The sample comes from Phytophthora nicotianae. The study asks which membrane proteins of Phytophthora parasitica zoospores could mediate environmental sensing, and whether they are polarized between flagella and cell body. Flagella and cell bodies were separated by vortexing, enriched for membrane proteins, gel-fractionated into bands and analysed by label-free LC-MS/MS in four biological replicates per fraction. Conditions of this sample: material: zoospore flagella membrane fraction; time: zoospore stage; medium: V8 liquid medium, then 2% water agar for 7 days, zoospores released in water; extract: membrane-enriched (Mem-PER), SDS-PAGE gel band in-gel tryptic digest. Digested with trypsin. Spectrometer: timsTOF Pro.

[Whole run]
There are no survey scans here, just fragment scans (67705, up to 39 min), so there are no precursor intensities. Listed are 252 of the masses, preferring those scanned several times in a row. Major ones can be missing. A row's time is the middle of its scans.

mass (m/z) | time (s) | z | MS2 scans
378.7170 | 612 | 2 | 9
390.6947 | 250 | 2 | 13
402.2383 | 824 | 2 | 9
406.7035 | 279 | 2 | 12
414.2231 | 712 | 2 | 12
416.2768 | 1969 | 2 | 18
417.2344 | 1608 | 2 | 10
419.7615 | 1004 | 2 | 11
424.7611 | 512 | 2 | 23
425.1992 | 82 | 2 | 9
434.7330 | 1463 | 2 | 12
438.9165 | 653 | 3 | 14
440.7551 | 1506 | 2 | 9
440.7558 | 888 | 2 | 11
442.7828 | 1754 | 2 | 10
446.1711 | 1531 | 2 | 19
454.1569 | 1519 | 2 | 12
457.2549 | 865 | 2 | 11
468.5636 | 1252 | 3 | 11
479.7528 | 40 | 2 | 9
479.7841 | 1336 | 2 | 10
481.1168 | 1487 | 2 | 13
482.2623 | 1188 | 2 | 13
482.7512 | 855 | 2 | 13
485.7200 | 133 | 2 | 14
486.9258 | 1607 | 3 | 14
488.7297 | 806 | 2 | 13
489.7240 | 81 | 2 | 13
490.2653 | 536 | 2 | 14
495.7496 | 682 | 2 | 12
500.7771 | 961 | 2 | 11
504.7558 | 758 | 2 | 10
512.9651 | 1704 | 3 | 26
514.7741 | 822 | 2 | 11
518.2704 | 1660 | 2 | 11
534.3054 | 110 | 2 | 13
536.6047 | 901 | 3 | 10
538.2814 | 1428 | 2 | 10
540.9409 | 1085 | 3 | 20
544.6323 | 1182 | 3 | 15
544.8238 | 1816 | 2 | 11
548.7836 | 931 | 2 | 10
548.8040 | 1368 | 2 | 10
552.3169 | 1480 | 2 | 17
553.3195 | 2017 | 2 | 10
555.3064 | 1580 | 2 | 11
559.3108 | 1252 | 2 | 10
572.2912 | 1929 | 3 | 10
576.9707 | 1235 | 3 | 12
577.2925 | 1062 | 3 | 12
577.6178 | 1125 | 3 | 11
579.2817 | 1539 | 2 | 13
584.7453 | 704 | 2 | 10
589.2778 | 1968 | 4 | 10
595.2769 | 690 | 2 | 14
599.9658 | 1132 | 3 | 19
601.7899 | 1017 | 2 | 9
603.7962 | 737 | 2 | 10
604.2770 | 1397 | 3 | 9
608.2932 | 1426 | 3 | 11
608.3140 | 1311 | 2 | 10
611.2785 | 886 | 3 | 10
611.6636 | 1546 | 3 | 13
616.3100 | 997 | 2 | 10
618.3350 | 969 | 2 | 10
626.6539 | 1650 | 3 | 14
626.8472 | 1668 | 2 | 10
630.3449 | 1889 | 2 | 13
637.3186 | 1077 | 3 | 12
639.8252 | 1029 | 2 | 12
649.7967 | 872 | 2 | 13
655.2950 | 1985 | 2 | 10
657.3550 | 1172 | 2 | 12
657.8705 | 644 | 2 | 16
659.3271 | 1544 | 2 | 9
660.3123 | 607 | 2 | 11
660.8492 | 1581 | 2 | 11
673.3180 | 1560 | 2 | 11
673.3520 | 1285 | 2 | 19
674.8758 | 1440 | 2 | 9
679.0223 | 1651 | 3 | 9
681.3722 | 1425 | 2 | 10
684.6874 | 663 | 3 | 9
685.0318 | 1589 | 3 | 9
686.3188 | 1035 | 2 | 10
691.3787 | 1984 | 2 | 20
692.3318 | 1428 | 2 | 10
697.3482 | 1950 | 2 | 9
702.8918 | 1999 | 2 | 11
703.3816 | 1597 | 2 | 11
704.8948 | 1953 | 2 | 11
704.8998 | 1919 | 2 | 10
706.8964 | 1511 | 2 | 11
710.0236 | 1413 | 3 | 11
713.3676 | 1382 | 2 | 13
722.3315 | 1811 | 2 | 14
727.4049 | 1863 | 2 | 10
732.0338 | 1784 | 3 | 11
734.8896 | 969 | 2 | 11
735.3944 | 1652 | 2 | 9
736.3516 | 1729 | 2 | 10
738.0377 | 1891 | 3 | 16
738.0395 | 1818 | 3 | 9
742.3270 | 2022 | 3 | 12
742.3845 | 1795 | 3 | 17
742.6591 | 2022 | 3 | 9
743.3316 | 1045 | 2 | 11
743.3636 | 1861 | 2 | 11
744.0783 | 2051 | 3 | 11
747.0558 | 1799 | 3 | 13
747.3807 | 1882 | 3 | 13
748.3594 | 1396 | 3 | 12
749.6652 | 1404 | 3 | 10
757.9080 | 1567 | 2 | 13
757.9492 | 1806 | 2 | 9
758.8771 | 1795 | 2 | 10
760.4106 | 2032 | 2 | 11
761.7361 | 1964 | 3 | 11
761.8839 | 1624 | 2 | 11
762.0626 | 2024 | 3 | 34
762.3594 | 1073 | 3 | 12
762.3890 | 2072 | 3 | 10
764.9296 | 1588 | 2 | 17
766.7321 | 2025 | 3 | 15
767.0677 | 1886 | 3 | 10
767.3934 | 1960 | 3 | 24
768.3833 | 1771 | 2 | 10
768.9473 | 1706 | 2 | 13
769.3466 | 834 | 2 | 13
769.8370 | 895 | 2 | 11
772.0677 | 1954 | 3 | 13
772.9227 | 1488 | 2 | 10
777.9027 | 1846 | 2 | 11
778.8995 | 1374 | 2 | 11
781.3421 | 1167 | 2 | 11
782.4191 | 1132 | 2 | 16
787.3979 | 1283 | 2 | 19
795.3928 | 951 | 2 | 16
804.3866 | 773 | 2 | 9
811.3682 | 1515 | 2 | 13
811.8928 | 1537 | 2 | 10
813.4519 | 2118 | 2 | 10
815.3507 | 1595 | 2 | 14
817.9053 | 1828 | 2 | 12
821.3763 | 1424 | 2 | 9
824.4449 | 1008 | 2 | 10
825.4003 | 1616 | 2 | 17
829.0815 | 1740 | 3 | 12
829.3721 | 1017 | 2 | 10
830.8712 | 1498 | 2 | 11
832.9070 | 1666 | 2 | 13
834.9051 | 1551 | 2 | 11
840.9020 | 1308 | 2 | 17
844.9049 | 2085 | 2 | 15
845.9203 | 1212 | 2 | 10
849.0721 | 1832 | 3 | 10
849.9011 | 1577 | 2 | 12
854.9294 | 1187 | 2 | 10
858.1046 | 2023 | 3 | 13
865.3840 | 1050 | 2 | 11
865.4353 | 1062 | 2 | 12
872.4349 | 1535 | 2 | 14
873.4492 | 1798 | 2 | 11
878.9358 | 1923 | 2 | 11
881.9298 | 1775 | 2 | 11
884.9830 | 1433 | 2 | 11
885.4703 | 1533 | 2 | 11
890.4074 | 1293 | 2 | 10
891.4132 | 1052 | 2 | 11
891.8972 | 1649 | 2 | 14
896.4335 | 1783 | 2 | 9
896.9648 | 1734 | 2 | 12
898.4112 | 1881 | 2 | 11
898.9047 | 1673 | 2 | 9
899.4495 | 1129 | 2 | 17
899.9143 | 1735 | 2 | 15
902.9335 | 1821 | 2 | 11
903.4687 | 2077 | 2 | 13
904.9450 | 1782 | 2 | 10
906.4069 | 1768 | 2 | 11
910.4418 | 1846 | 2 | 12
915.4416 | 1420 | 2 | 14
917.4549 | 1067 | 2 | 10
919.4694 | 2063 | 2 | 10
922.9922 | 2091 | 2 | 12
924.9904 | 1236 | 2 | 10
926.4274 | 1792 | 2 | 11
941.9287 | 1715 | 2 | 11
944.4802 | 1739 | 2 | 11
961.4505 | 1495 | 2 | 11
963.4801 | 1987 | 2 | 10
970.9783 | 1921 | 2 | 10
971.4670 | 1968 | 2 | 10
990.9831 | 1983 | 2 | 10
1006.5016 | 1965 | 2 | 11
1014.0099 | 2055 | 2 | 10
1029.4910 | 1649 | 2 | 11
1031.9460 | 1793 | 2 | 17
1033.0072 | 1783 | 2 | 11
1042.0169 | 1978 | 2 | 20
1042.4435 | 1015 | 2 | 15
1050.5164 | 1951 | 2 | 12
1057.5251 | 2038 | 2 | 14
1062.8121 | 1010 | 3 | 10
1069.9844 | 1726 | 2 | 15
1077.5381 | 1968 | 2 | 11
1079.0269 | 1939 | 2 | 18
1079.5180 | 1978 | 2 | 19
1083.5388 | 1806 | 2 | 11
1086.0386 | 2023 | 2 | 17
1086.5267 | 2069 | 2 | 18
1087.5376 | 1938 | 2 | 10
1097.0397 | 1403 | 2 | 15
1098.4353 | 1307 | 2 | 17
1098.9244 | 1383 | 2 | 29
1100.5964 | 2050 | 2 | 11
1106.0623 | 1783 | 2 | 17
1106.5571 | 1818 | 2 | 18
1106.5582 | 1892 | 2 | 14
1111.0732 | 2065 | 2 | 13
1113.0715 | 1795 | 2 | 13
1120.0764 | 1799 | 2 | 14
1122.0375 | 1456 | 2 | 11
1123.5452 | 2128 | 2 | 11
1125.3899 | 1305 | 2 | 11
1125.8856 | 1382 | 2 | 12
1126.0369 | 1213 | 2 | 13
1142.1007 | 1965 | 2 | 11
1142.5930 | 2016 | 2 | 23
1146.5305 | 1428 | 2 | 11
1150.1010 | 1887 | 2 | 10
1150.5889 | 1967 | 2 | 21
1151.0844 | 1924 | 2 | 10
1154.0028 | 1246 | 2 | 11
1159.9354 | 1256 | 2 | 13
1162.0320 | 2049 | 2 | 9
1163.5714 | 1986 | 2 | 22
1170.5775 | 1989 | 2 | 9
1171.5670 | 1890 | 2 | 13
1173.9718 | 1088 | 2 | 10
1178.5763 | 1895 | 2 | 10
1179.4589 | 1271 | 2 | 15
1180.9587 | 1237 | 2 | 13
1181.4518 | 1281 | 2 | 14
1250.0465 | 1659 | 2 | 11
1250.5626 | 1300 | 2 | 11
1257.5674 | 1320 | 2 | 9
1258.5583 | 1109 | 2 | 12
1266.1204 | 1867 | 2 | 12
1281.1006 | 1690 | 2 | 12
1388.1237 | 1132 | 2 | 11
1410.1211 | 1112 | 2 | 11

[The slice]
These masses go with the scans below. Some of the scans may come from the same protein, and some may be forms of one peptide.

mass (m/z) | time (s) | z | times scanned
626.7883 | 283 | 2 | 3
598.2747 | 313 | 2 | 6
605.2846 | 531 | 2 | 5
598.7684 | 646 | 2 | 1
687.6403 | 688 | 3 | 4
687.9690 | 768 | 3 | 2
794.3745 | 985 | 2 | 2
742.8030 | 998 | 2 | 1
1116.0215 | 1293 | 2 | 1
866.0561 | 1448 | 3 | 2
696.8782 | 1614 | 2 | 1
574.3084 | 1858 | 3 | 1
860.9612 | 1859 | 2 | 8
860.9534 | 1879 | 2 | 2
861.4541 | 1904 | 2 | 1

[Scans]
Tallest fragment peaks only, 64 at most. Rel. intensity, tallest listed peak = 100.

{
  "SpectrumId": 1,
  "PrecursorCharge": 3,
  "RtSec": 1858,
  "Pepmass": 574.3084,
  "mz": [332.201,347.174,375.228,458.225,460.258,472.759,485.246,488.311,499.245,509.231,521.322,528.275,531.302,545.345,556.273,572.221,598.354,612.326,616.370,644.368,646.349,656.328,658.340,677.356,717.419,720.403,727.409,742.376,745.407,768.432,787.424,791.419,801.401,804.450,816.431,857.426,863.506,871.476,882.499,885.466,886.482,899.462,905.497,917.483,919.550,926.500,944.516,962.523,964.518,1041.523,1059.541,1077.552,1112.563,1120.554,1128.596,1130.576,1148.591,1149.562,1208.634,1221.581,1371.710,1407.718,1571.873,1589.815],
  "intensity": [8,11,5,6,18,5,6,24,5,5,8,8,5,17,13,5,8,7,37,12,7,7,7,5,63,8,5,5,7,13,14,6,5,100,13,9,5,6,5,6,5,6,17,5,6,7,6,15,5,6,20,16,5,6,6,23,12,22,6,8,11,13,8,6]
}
Ions assigned: 332.201 b3 | 347.174 internal FAQ | 375.228 y3 | 458.225 internal TQID | 460.258 b4 | 472.759 y9-H2O^2 | 488.311 y4 | 598.354 y5-H2O | 616.370 y5 | 717.419 y6 | 742.376 b7-NH3 | 787.424 y7-NH3 | 804.450 y7 | 816.431 b8 | 899.462 b9-H2O | 905.497 y8 | 917.483 b9 | 944.516 y9-H2O | 962.523 y9 | 1059.541 y10-H2O | 1077.552 y10 | 1130.576 y11-H2O | 1148.591 y11 | 1371.710 y13-H2O | 1589.815 y15-H2O
ID: IFAQLADGTSTQIDIK
Certainty: high
From: Uncharacterized protein (AM588_10001243, W2KKM9)

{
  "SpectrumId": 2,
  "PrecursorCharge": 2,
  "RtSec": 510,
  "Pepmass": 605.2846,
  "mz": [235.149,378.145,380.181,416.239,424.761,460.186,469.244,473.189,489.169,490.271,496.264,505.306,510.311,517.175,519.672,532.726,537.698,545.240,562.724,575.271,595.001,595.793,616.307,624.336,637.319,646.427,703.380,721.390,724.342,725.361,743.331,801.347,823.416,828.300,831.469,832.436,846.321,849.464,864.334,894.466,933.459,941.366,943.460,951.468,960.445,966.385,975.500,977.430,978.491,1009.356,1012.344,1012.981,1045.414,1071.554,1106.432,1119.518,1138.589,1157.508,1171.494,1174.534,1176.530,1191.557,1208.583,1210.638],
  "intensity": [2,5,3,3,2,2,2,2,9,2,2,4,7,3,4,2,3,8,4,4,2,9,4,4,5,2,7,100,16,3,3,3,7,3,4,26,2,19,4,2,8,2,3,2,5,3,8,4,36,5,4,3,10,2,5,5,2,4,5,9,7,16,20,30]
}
Ions assigned: no assignments
ID: no peptide assigned

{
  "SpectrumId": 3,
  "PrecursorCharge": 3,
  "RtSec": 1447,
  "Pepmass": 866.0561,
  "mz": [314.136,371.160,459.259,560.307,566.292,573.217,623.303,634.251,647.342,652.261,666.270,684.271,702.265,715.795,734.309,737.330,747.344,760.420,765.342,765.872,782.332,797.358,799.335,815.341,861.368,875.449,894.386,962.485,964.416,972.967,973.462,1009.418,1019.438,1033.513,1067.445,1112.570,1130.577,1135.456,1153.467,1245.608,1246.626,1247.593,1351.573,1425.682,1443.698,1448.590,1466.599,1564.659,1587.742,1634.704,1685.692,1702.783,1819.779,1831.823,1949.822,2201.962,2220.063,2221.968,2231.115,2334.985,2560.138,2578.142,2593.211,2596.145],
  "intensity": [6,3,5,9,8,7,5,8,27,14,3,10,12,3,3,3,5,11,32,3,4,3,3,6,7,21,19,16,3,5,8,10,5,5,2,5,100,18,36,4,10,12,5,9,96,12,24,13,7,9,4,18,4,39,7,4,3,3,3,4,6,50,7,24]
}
Ions assigned: 314.136 internal PTD | 371.160 internal DPAS | 459.259 y4 | 560.307 y5 | 623.303 y12^2 | 634.251 b6-H2O | 647.342 y6 | 652.261 b6 | 747.344 b7-H2O | 760.420 y7 | 765.342 b7 | 765.872 y15^2 | 875.449 y8 | 894.386 b8 | 962.485 y9 | 972.967 y19^2 | 973.462 y19^2 M+1 | 1009.418 b9 | 1033.513 y10 | 1112.570 y11-H2O | 1130.577 y11 | 1135.456 b11-H2O | 1153.467 b11 | 1245.608 y12 | 1351.573 b13 | 1425.682 y14-H2O | 1443.698 y14 | 1448.590 b14-H2O | 1466.599 b14 | 1587.742 y16 | 1634.704 b16 | 1702.783 y17 | 1831.823 y18 | 1949.822 b19 | 2221.968 b22-NH3 | 2334.985 b23-H2O
ID: YSDGTQIEDGSPTDPASDLSTTNPK
Certainty: high
From: Uncharacterized protein (AM588_10001243, W2KKM9)

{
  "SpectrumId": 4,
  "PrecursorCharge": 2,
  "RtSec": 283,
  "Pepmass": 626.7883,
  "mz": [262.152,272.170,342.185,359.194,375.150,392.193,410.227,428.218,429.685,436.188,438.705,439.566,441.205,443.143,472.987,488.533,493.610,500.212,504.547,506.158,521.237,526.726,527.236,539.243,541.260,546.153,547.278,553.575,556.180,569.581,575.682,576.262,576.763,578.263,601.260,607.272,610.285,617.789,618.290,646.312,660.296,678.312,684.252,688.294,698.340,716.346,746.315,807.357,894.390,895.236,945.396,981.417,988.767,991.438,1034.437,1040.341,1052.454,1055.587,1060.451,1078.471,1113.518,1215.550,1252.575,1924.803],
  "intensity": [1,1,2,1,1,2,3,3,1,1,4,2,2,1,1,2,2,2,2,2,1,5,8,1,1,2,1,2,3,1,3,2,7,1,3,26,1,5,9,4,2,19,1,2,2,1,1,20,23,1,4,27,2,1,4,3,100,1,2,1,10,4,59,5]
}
Ions assigned: 262.152 y2 | 359.194 b4 | 428.218 b5-H2O | 526.726 y10^2 | 576.262 y11^2 | 607.272 y5 | 617.789 precursor-H2O^2 | 646.312 b7 | 660.296 y6-H2O | 678.312 y6 | 807.357 y7 | 894.390 y8 | 981.417 y9 | 991.438 b10 | 1034.437 y10-H2O | 1052.454 y10 | 1060.451 b11-H2O | 1078.471 b11 | 1252.575 precursor
ID: TVASSEASEESR
Certainty: high
From: Uncharacterized protein (AM588_10001243, W2KKM9)

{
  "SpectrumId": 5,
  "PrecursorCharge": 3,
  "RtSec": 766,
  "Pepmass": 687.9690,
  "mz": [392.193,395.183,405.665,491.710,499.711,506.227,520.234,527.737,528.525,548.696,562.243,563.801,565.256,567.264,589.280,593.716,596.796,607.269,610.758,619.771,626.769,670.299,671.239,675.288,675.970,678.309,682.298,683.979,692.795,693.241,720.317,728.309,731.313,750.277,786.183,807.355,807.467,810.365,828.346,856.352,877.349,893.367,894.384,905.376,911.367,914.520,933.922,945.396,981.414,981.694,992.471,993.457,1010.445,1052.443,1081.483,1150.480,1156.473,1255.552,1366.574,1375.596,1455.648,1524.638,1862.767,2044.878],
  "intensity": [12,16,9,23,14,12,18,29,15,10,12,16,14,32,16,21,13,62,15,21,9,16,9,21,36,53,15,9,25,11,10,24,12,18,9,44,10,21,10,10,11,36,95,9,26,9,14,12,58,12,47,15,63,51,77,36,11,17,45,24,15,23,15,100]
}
Relative to scan 4, this peptide measures about 809.32 Da heavier. Recurring here: that scan's y5, y6, y7, y8, y9 and y10. Moved by the same mass: scan 4's b7 to 1455.648 (b14 here).
Ions assigned: 405.665 b7^2 | 520.234 y4 | 567.264 y11-H2O^2 | 607.269 y5 | 619.771 b12-NH3^2 | 678.309 y6 | 682.298 precursor-NH3^3 | 692.795 b13^2 | 728.309 b14^2 | 807.355 y7 | 877.349 y8-NH3 | 893.367 b8-H2O | 894.384 y8 | 911.367 b8 | 981.414 y9 | 1010.445 b9 | 1052.443 y10 | 1081.483 b10 | 1150.480 b11-H2O | 1255.552 b12 | 1366.574 b13-H2O | 1455.648 b14 | 1524.638 b15-H2O
ID: VHDDVN(deam)ETVASSEASEESR
Certainty: fairly high
From: Uncharacterized protein (AM588_10001243, W2KKM9)

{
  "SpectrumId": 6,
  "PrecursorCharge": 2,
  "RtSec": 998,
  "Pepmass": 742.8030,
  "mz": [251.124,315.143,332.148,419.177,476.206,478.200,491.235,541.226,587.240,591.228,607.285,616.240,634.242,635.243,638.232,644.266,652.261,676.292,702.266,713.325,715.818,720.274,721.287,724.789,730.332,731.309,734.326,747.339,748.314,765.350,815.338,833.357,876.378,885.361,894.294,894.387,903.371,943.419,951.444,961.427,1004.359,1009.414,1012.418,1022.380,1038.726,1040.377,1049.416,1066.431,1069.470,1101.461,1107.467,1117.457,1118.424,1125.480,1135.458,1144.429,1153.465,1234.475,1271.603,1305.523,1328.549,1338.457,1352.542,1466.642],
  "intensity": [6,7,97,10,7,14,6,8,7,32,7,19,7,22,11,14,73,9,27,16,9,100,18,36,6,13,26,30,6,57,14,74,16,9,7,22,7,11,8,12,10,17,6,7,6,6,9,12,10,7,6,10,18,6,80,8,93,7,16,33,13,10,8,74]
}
Relative to scan 3, this peptide measures about 1111.56 Da lighter. Recurring here: that scan's b6, b7, b8, b9 and b11. Moved by the same mass: that scan's y14 to 332.148 (y3 here), y17 to 591.228 (y6 here), y18 to 720.274 (y7 here).
Ions assigned: 332.148 y3 | 419.177 y4 | 476.206 y5 | 591.228 y6 | 634.242 b6-H2O | 635.243 b6-NH3 | 652.261 b6 | 702.266 y7-H2O | 720.274 y7 | 747.339 b7-H2O | 748.314 b7-NH3 | 765.350 b7 | 815.338 y8-H2O | 833.357 y8 | 876.378 b8-H2O | 894.387 b8 | 943.419 y9-H2O | 961.427 y9 | 1009.414 b9 | 1049.416 b10-NH3 | 1066.431 b10 | 1101.461 y11-H2O | 1125.480 a11 | 1135.458 b11-H2O | 1153.465 b11
ID: YSDGTQIEDGSPTD
Certainty: high
From: Uncharacterized protein (AM588_10001243, W2KKM9)

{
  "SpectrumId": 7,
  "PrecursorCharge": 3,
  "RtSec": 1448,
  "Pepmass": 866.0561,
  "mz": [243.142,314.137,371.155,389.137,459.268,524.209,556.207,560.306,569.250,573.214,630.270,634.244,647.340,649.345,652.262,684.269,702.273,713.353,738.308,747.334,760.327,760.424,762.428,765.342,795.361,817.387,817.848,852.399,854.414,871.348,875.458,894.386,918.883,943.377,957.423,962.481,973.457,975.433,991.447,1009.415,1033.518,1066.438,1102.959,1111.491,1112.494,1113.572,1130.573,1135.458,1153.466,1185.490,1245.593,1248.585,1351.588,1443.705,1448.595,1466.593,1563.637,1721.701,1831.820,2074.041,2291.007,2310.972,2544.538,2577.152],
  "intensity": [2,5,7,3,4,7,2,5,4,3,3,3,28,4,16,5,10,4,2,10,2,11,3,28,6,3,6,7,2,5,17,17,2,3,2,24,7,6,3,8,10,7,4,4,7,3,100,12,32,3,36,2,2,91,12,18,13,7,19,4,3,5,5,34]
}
The same precursor as scan 3 and at about the same time. Shared peaks include that scan's y7, y8, y9, y10, y11, y12, y14 and y18.
Ions assigned: 314.137 internal PTD | 371.155 internal DPAS | 524.209 b5 | 560.306 y5 | 634.244 b6-H2O | 647.340 y6 | 652.262 b6 | 713.353 y14-H2O^2 | 747.334 b7-H2O | 760.424 y7 | 765.342 b7 | 875.458 y8 | 894.386 b8 | 962.481 y9 | 1009.415 b9 | 1033.518 y10 | 1066.438 b10 | 1130.573 y11 | 1135.458 b11-H2O | 1153.466 b11 | 1245.593 y12 | 1351.588 b13 | 1443.705 y14 | 1448.595 b14-H2O | 1466.593 b14 | 1563.637 b15 | 1721.701 b17 | 1831.820 y18
ID: YSDGTQIEDGSPTDPASDLSTTNPK
Certainty: high
From: Uncharacterized protein (AM588_10001243, W2KKM9)

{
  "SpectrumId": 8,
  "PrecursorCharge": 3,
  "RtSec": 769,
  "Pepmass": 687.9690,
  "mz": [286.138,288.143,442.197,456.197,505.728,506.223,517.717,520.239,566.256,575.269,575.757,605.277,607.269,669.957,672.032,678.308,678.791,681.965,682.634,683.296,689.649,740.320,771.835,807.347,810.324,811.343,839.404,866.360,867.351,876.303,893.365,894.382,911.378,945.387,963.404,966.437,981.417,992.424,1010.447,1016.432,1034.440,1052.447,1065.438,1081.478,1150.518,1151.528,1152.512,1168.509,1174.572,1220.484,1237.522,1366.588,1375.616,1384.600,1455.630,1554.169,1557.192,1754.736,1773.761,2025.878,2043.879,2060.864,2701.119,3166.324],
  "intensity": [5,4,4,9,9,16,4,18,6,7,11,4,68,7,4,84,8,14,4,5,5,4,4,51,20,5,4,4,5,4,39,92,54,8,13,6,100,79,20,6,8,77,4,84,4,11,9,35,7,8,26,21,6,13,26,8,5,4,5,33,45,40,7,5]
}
Same precursor as scan 5 and at about the same time. Shared peaks include scan 5's b14, y4, y5, y6, y7, y8, y9 and y10.
Ions assigned: 456.197 b8^2 | 505.728 b9^2 | 517.717 y10-H2O^2 | 520.239 y4 | 566.256 b5 | 575.757 b11-H2O^2 | 607.269 y5 | 678.308 y6 | 681.965 precursor-H2O^3 | 740.320 y14-NH3^2 | 771.835 b15^2 | 807.347 y7 | 810.324 b7 | 893.365 b8-H2O | 894.382 y8 | 911.378 b8 | 963.404 y9-H2O | 981.417 y9 | 992.424 b9-H2O | 1010.447 b9 | 1034.440 y10-H2O | 1052.447 y10 | 1081.478 b10 | 1150.518 b11-H2O | 1151.528 y11 | 1168.509 b11 | 1237.522 b12-H2O | 1366.588 b13-H2O | 1384.600 b13 | 1455.630 b14
ID: VHDDVN(deam)ETVASSEASEESR
Certainty: fairly high
From: Uncharacterized protein (AM588_10001243, W2KKM9)

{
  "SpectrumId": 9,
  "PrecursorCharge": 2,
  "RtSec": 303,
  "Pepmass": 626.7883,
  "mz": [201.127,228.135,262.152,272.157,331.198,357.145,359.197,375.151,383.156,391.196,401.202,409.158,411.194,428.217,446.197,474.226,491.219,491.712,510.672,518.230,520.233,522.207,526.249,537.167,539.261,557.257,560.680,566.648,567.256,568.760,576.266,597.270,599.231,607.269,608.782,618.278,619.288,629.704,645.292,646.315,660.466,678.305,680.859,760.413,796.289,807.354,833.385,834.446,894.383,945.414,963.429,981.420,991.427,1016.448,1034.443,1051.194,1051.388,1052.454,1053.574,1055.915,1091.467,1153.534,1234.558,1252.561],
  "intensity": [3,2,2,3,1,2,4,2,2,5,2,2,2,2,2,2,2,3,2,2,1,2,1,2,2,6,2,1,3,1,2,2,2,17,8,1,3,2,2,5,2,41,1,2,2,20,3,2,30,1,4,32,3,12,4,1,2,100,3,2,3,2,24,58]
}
Same precursor as scan 4 and at about the same time. Recurring here: that scan's y2, y5, y6, y7, y8, y9, y10 and y11^2.
Ions assigned: 201.127 b2 | 262.152 y2 | 272.157 b3 | 331.198 a4 | 359.197 b4 | 375.151 internal ASSE | 391.196 y3 | 428.217 b5-H2O | 491.219 y9^2 | 520.233 y4 | 557.257 b6-H2O | 567.256 y11-H2O^2 | 576.266 y11^2 | 607.269 y5 | 618.278 precursor-NH3^2 | 646.315 b7 | 678.305 y6 | 807.354 y7 | 894.383 y8 | 963.429 a10 | 981.420 y9 | 991.427 b10 | 1034.443 y10-H2O | 1052.454 y10
ID: TVASSEASEESR
Certainty: high
From: Uncharacterized protein (AM588_10001243, W2KKM9)

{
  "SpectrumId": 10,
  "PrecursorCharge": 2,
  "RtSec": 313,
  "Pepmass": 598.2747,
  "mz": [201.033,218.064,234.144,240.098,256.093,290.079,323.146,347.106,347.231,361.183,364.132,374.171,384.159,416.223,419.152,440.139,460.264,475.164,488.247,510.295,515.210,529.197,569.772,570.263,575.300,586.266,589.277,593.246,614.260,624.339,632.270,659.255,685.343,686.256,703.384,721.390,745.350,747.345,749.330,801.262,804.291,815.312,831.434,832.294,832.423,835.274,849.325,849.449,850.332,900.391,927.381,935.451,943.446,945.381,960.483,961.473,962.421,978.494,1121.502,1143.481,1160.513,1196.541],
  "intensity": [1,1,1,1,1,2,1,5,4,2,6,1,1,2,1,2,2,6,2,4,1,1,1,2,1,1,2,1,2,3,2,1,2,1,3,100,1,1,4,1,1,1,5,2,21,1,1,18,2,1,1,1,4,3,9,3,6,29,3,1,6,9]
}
Ions assigned: 218.064 b2 | 234.144 y2 | 347.106 b3 | 347.231 y3 | 416.223 y7-H2O^2 | 475.164 b4 | 510.295 y4 | 569.772 y9^2 | 589.277 precursor-H2O^2 | 624.339 y5 | 686.256 b6 | 703.384 y6-H2O | 721.390 y6 | 831.434 y7-H2O | 832.294 b7-NH3 | 832.423 y7-NH3 | 849.325 b7 | 849.449 y7 | 945.381 b8-NH3 | 960.483 y8-H2O | 961.473 y8-NH3 | 962.421 b8 | 978.494 y8 | 1121.502 y9-NH3
ID: GC(cam)EQPNYISK
Certainty: high
From: Uncharacterized protein (AM588_10001243, W2KKM9)

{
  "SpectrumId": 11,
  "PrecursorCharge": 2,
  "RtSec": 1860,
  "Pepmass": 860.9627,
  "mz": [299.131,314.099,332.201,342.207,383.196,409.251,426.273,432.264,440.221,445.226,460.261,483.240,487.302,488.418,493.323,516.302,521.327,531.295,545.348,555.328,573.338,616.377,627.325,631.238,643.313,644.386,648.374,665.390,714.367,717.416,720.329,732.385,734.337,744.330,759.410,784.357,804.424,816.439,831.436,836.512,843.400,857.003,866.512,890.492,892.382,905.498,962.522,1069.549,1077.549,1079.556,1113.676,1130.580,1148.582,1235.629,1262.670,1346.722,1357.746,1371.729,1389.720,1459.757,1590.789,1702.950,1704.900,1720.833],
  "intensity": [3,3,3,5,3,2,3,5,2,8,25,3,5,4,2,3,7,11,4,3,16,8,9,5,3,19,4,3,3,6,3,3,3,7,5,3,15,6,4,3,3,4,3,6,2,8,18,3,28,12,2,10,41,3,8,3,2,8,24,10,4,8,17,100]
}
The same neutral mass as scan 1, at another charge and at about the same time. Shared peaks include that scan's b4, b8, y5, y6, y8, y9, y10 and y11.
Ions assigned: 332.201 b3 | 342.207 internal IDI | 432.264 a4 | 460.261 b4 | 545.348 a5 | 555.328 b5-H2O | 573.338 b5 | 616.377 y5 | 644.386 b6 | 717.416 y6 | 759.410 b7 | 804.424 y15^2 | 816.439 b8 | 905.498 y8 | 962.522 y9 | 1077.549 y10 | 1130.580 y11-H2O | 1148.582 y11 | 1346.722 b13 | 1371.729 y13-H2O | 1389.720 y13 | 1590.789 y15-NH3
ID: IFAQLADGTSTQIDIK
Certainty: high
From: Uncharacterized protein (AM588_10001243, W2KKM9)

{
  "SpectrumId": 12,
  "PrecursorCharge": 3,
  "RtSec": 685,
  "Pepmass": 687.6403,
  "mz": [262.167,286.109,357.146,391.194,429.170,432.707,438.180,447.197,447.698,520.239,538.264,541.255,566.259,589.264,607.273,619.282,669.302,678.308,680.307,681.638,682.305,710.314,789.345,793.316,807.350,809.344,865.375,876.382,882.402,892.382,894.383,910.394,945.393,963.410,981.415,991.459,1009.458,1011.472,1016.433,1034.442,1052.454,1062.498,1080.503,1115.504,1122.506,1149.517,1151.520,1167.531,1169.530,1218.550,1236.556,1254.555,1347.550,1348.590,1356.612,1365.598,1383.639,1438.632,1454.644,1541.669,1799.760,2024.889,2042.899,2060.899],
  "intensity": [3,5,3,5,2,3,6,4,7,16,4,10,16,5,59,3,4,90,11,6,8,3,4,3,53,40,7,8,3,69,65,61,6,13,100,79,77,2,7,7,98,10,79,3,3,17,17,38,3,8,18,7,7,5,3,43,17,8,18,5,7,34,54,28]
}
Relative to scan 5, the neutral mass is about 0.99 Da lighter. Shared peaks include scan 5's y4, y5, y6, y7, y8, y9 and y10. Moved by the same mass: that scan's b8 to 910.394, b9 to 1009.458, b10 to 1080.503, b12 to 1254.555, b14 to 1454.644.
Ions assigned: 391.194 y3 | 447.698 y8^2 | 520.239 y4 | 538.264 a5 | 566.259 b5 | 589.264 y5-H2O | 607.273 y5 | 678.308 y6 | 680.307 b6 | 681.638 precursor-H2O^3 | 682.305 y13-H2O^2 | 789.345 y7-H2O | 807.350 y7 | 809.344 b7 | 882.402 a8 | 892.382 b8-H2O | 894.383 y8 | 910.394 b8 | 963.410 y9-H2O | 981.415 y9 | 991.459 b9-H2O | 1009.458 b9 | 1034.442 y10-H2O | 1052.454 y10 | 1062.498 b10-H2O | 1080.503 b10 | 1149.517 b11-H2O | 1151.520 y11 | 1167.531 b11 | 1236.556 b12-H2O | 1254.555 b12 | 1365.598 b13-H2O | 1454.644 b14 | 1541.669 b15 | 1799.760 b17 | 2060.899 precursor
ID: VHDDVNETVASSEASEESR
Certainty: high
From: Uncharacterized protein (AM588_10001243, W2KKM9)

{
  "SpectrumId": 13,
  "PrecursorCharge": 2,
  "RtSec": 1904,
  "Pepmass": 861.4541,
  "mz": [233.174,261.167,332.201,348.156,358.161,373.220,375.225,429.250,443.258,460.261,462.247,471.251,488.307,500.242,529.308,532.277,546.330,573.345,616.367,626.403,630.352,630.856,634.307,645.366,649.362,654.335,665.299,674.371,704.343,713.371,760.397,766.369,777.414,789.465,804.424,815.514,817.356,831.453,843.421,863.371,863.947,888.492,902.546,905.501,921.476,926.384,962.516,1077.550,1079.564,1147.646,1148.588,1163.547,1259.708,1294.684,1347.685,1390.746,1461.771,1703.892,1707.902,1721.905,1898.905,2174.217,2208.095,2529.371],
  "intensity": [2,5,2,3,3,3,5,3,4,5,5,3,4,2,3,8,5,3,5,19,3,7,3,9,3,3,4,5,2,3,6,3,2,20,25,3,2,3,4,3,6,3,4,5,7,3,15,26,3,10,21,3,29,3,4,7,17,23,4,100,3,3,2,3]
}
Compared with scan 11, this peptide measures about 0.98 Da heavier. Recurring here: that scan's b3, y5, y8, y9, y10 and y11. Shifted by that mass: scan 11's b6 to 645.366, b7 to 760.397, b13 to 1347.685.
Ions assigned: 332.201 b3 | 348.156 internal FAQ(deam) | 375.225 y3 | 488.307 y4 | 616.367 y5 | 645.366 b6 | 760.397 b7 | 905.501 y8 | 962.516 y9 | 1077.550 y10 | 1148.588 y11 | 1347.685 b13 | 1461.771 y14 | 1721.905 precursor
ID: IFAQ(deam)LADGTSTQIDIK
Certainty: medium
From: Uncharacterized protein (AM588_10001243, W2KKM9), if the peptide is right

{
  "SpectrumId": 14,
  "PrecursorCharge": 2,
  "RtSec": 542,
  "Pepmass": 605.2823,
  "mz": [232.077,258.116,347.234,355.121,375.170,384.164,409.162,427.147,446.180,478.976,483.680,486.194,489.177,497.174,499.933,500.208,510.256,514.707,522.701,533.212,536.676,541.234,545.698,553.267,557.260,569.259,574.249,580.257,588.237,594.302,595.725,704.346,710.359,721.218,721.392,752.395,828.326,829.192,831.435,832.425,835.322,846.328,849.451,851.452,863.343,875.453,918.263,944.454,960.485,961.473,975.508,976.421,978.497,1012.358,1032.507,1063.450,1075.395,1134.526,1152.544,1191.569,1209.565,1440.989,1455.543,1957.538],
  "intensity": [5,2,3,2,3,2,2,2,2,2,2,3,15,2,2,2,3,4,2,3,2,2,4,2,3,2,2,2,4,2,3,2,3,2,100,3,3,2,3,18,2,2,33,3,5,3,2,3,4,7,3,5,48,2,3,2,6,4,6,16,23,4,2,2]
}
Relative to scan 10, the neutral mass is about 14.02 Da heavier. The peaks in common include that scan's y3, y6, y7 and y8. Moved by the same mass: that scan's b2 to 232.077, b4 to 489.177, b7 to 863.343, b8 to 976.421.
Ions assigned: 232.077 b2 | 347.234 y3 | 375.170 internal PNY | 489.177 b4 | 721.392 y6 | 831.435 y7-H2O | 832.425 y7-NH3 | 849.451 y7 | 863.343 b7 | 960.485 y8-H2O | 961.473 y8-NH3 | 976.421 b8 | 978.497 y8 | 1063.450 b9 | 1134.526 y9-H2O | 1152.544 y9 | 1209.565 precursor
ID: GC(pam)EQPNYISK
Certainty: fairly high
From: Uncharacterized protein (AM588_10001243, W2KKM9)

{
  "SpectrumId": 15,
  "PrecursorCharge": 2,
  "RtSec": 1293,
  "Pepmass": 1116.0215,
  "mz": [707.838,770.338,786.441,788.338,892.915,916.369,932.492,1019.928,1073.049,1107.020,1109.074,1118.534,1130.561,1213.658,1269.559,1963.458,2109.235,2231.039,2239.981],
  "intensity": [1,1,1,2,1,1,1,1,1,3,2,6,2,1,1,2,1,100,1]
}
Against scan 3, this peptide measures about 365.12 Da lighter. Recurring here: that scan's y11. Shifted by that mass: scan 3's b11 to 788.338 (b8 here), b16 to 1269.559 (b13 here).
Ions assigned: 770.338 b8-H2O | 788.338 b8 | 1107.020 precursor-H2O^2 | 1130.561 y11 | 1269.559 b13 | 2231.039 precursor
ID: GTQIEDGSPTDPASDLSTTNPK
Certainty: low
From: Uncharacterized protein (AM588_10001243, W2KKM9), if the peptide is right

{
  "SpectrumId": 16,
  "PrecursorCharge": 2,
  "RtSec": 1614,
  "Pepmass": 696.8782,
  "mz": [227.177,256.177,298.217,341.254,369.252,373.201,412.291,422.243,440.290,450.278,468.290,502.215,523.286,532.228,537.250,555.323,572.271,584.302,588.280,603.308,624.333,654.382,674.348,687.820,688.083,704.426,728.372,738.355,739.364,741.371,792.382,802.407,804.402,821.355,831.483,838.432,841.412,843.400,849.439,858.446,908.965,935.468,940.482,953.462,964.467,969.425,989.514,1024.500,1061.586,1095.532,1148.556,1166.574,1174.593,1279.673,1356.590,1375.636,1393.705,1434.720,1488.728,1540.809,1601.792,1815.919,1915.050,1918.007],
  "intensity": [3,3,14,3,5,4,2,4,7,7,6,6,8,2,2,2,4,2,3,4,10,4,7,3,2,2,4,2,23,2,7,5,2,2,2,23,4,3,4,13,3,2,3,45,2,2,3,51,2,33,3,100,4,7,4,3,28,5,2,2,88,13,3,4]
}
Ions assigned: 227.177 b2 | 298.217 b3 | 341.254 a4 | 369.252 b4 | 412.291 a5 | 422.243 y4 | 440.290 b5 | 523.286 y5 | 555.323 b6 | 624.333 y6 | 654.382 b7 | 739.364 y7 | 838.432 y8 | 935.468 y9-H2O | 953.462 y9 | 1024.500 y10 | 1095.532 y11 | 1148.556 y12-H2O | 1166.574 y12 | 1279.673 y13
ID: IIAAADVDTTFAGK
Certainty: high
From: Uncharacterized protein (AM588_10001243, W2KKM9)

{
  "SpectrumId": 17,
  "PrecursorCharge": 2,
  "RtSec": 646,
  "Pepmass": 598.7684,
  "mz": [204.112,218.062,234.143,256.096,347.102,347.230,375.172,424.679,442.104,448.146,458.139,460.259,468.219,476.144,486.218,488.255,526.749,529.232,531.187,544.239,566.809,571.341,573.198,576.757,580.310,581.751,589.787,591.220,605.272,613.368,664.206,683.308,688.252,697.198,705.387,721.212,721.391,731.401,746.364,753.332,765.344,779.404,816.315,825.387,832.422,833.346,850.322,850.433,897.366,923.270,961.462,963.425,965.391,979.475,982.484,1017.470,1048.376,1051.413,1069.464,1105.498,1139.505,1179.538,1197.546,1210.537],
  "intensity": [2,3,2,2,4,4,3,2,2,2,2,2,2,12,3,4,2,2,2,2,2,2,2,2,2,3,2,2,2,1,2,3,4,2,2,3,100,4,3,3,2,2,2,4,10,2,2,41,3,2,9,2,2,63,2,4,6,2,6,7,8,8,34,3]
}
Compared with scan 10, this peptide measures about 0.99 Da heavier. The peaks in common include that scan's b2, b3, y2, y3 and y6. Moved by the same mass: that scan's b4 to 476.144, y7 to 850.433, y8 to 979.475.
Ions assigned: 218.062 b2 | 234.143 y2 | 347.102 b3 | 347.230 y3 | 458.139 b4-H2O | 476.144 b4 | 488.255 internal PNYI | 573.198 b5 | 721.391 y6 | 832.422 y7-H2O | 850.433 y7 | 961.462 y8-H2O | 979.475 y8 | 1139.505 y9
ID: GC(cam)EQ(deam)PNYISK
Certainty: high
From: Uncharacterized protein (AM588_10001243, W2KKM9)

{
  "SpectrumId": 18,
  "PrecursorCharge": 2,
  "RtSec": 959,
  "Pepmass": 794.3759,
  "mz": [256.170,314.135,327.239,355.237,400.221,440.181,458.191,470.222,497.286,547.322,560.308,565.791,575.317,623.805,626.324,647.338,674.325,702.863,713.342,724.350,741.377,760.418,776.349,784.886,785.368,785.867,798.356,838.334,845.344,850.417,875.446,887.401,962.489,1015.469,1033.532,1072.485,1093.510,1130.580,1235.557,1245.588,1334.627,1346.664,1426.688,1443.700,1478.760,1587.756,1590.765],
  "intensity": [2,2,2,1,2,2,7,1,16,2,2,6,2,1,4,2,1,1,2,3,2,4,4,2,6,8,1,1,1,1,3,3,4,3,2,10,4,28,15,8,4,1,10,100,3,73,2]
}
Relative to scan 3, this peptide measures about 1008.41 Da lighter. Shared peaks include that scan's y6, y7, y8, y9, y10, y11, y12 and y14. Shifted by that mass: scan 3's b14 to 458.191 (b5 here).
Ions assigned: 314.135 internal PTD | 440.181 b5-H2O | 458.191 b5 | 560.308 y5 | 565.791 y11^2 | 647.338 y6 | 713.342 y14-H2O^2 | 760.418 y7 | 785.368 precursor-H2O^2 | 785.867 precursor-NH3^2 | 875.446 y8 | 962.489 y9 | 1033.532 y10 | 1130.580 y11 | 1245.588 y12 | 1346.664 y13 | 1426.688 y14-NH3 | 1443.700 y14 | 1587.756 precursor
ID: GSPTDPASDLSTTNPK
Certainty: high
From: Uncharacterized protein (AM588_10001243, W2KKM9)

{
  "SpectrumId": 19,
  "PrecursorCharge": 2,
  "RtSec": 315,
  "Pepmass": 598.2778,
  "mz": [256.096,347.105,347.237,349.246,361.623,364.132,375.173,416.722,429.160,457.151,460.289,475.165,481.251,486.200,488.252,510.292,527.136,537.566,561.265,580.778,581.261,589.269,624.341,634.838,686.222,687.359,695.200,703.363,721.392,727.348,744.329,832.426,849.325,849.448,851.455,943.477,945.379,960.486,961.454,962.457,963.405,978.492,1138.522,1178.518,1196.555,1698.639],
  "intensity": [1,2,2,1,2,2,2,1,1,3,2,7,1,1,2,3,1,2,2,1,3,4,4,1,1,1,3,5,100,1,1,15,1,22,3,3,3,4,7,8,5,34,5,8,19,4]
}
Same precursor as scan 10 and at about the same time. Recurring here: that scan's b4, b7, y3, y4, y5, y6, y7 and y8.
Ions assigned: 347.105 b3 | 347.237 y3 | 416.722 y7-NH3^2 | 457.151 b4-H2O | 475.165 b4 | 488.252 internal PNYI | 510.292 y4 | 589.269 precursor-H2O^2 | 624.341 y5 | 721.392 y6 | 832.426 y7-NH3 | 849.325 b7 | 849.448 y7 | 945.379 b8-NH3 | 960.486 y8-H2O | 961.454 y8-NH3 | 962.457 y8-NH3 M+1 | 978.492 y8 | 1138.522 y9
ID: GC(cam)EQPNYISK
Certainty: high
From: Uncharacterized protein (AM588_10001243, W2KKM9)

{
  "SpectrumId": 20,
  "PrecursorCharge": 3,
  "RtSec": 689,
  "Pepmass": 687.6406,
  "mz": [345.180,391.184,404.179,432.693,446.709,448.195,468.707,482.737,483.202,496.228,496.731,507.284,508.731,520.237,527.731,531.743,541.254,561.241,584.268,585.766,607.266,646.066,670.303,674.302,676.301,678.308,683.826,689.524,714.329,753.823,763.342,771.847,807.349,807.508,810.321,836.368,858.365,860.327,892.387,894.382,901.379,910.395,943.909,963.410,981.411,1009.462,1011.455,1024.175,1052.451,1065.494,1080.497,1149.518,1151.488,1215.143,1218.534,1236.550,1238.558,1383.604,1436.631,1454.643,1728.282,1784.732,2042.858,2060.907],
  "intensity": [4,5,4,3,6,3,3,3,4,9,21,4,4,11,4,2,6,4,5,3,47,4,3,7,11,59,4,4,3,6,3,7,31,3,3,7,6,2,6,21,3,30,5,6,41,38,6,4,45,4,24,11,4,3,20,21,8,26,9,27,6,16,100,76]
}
The same precursor as scan 12 and at about the same time. Shared peaks include scan 12's b14, y4, y5, y6, y7, y8, y9 and y10.
Ions assigned: 345.180 internal VASS | 404.179 y7^2 | 496.228 b9-H2O^2 | 520.237 y4 | 531.743 b10-H2O^2 | 584.268 b11^2 | 607.266 y5 | 678.308 y6 | 807.349 y7 | 892.387 b8-H2O | 894.382 y8 | 910.395 b8 | 963.410 y9-H2O | 981.411 y9 | 1009.462 b9 | 1052.451 y10 | 1080.497 b10 | 1149.518 b11-H2O | 1236.550 b12-H2O | 1383.604 b13 | 1436.631 b14-H2O | 1454.643 b14 | 2060.907 precursor
ID: VHDDVNETVASSEASEESR
Certainty: high
From: Uncharacterized protein (AM588_10001243, W2KKM9)

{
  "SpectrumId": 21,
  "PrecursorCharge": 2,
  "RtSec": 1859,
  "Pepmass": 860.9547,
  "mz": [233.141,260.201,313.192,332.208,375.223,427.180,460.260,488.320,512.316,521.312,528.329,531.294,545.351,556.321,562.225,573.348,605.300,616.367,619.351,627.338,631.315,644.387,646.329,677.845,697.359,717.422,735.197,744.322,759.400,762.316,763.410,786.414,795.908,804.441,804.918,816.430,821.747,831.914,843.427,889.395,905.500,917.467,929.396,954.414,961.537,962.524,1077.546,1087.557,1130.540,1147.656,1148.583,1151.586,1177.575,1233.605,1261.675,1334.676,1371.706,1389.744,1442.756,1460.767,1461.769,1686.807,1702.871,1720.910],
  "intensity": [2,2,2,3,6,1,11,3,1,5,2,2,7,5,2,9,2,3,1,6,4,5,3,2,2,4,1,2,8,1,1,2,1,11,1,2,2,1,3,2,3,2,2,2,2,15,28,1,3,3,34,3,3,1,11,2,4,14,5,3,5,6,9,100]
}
The same neutral mass as scan 1, in a different charge state and at about the same time. Recurring here: scan 1's y4, y5, y6, y7, y8, y9, y10 and y11.
Ions assigned: 260.201 y2 | 375.223 y3 | 460.260 b4 | 488.320 y4 | 545.351 a5 | 556.321 b5-NH3 | 573.348 b5 | 616.367 y5 | 627.338 b6-NH3 | 644.387 b6 | 717.422 y6 | 759.400 b7 | 795.908 y15-NH3^2 | 804.441 y7 | 816.430 b8 | 905.500 y8 | 917.467 b9 | 962.524 y9 | 1077.546 y10 | 1087.557 b11-H2O | 1148.583 y11 | 1233.605 b12 | 1261.675 y12 | 1371.706 y13-H2O | 1389.744 y13 | 1442.756 y14-H2O | 1460.767 y14 | 1461.769 y14 M+1
ID: IFAQLADGTSTQIDIK
Certainty: fairly high
From: Uncharacterized protein (AM588_10001243, W2KKM9)

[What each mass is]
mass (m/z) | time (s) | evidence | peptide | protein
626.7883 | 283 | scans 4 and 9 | TVASSEASEESR | Uncharacterized protein (W2KKM9)
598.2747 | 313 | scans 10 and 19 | GC(cam)EQPNYISK | Uncharacterized protein (W2KKM9)
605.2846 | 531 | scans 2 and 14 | GC(pam)EQPNYISK | Uncharacterized protein (W2KKM9)
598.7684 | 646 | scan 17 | GC(cam)EQ(deam)PNYISK | Uncharacterized protein (W2KKM9)
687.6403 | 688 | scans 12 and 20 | VHDDVNETVASSEASEESR | Uncharacterized protein (W2KKM9)
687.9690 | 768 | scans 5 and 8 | VHDDVN(deam)ETVASSEASEESR | Uncharacterized protein (W2KKM9)
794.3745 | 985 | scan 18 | GSPTDPASDLSTTNPK | Uncharacterized protein (W2KKM9)
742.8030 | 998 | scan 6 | YSDGTQIEDGSPTD | Uncharacterized protein (W2KKM9)
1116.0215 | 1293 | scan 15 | GTQIEDGSPTDPASDLSTTNPK (uncertain) | Uncharacterized protein (W2KKM9), if the peptide is right
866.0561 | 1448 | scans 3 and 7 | YSDGTQIEDGSPTDPASDLSTTNPK | Uncharacterized protein (W2KKM9)
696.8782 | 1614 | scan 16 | IIAAADVDTTFAGK | Uncharacterized protein (W2KKM9)
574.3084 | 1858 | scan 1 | IFAQLADGTSTQIDIK | Uncharacterized protein (W2KKM9)
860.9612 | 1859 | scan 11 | IFAQLADGTSTQIDIK | Uncharacterized protein (W2KKM9)
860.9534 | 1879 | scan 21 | IFAQLADGTSTQIDIK | Uncharacterized protein (W2KKM9)
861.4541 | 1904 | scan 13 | IFAQ(deam)LADGTSTQIDIK (uncertain) | Uncharacterized protein (W2KKM9), if the peptide is right

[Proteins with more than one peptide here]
- Scans 1, 3, 4, 5, 6, 7, 8, 9, 10, 11, 12, 14, 16, 17, 18, 19, 20 and 21: 8 peptides of Uncharacterized protein (AM588_10001243, W2KKM9). These scans cover residues 26-39, 74-117, 123-132 and 136-151 of its 542 residues. Scans 13 and 15 may belong here too.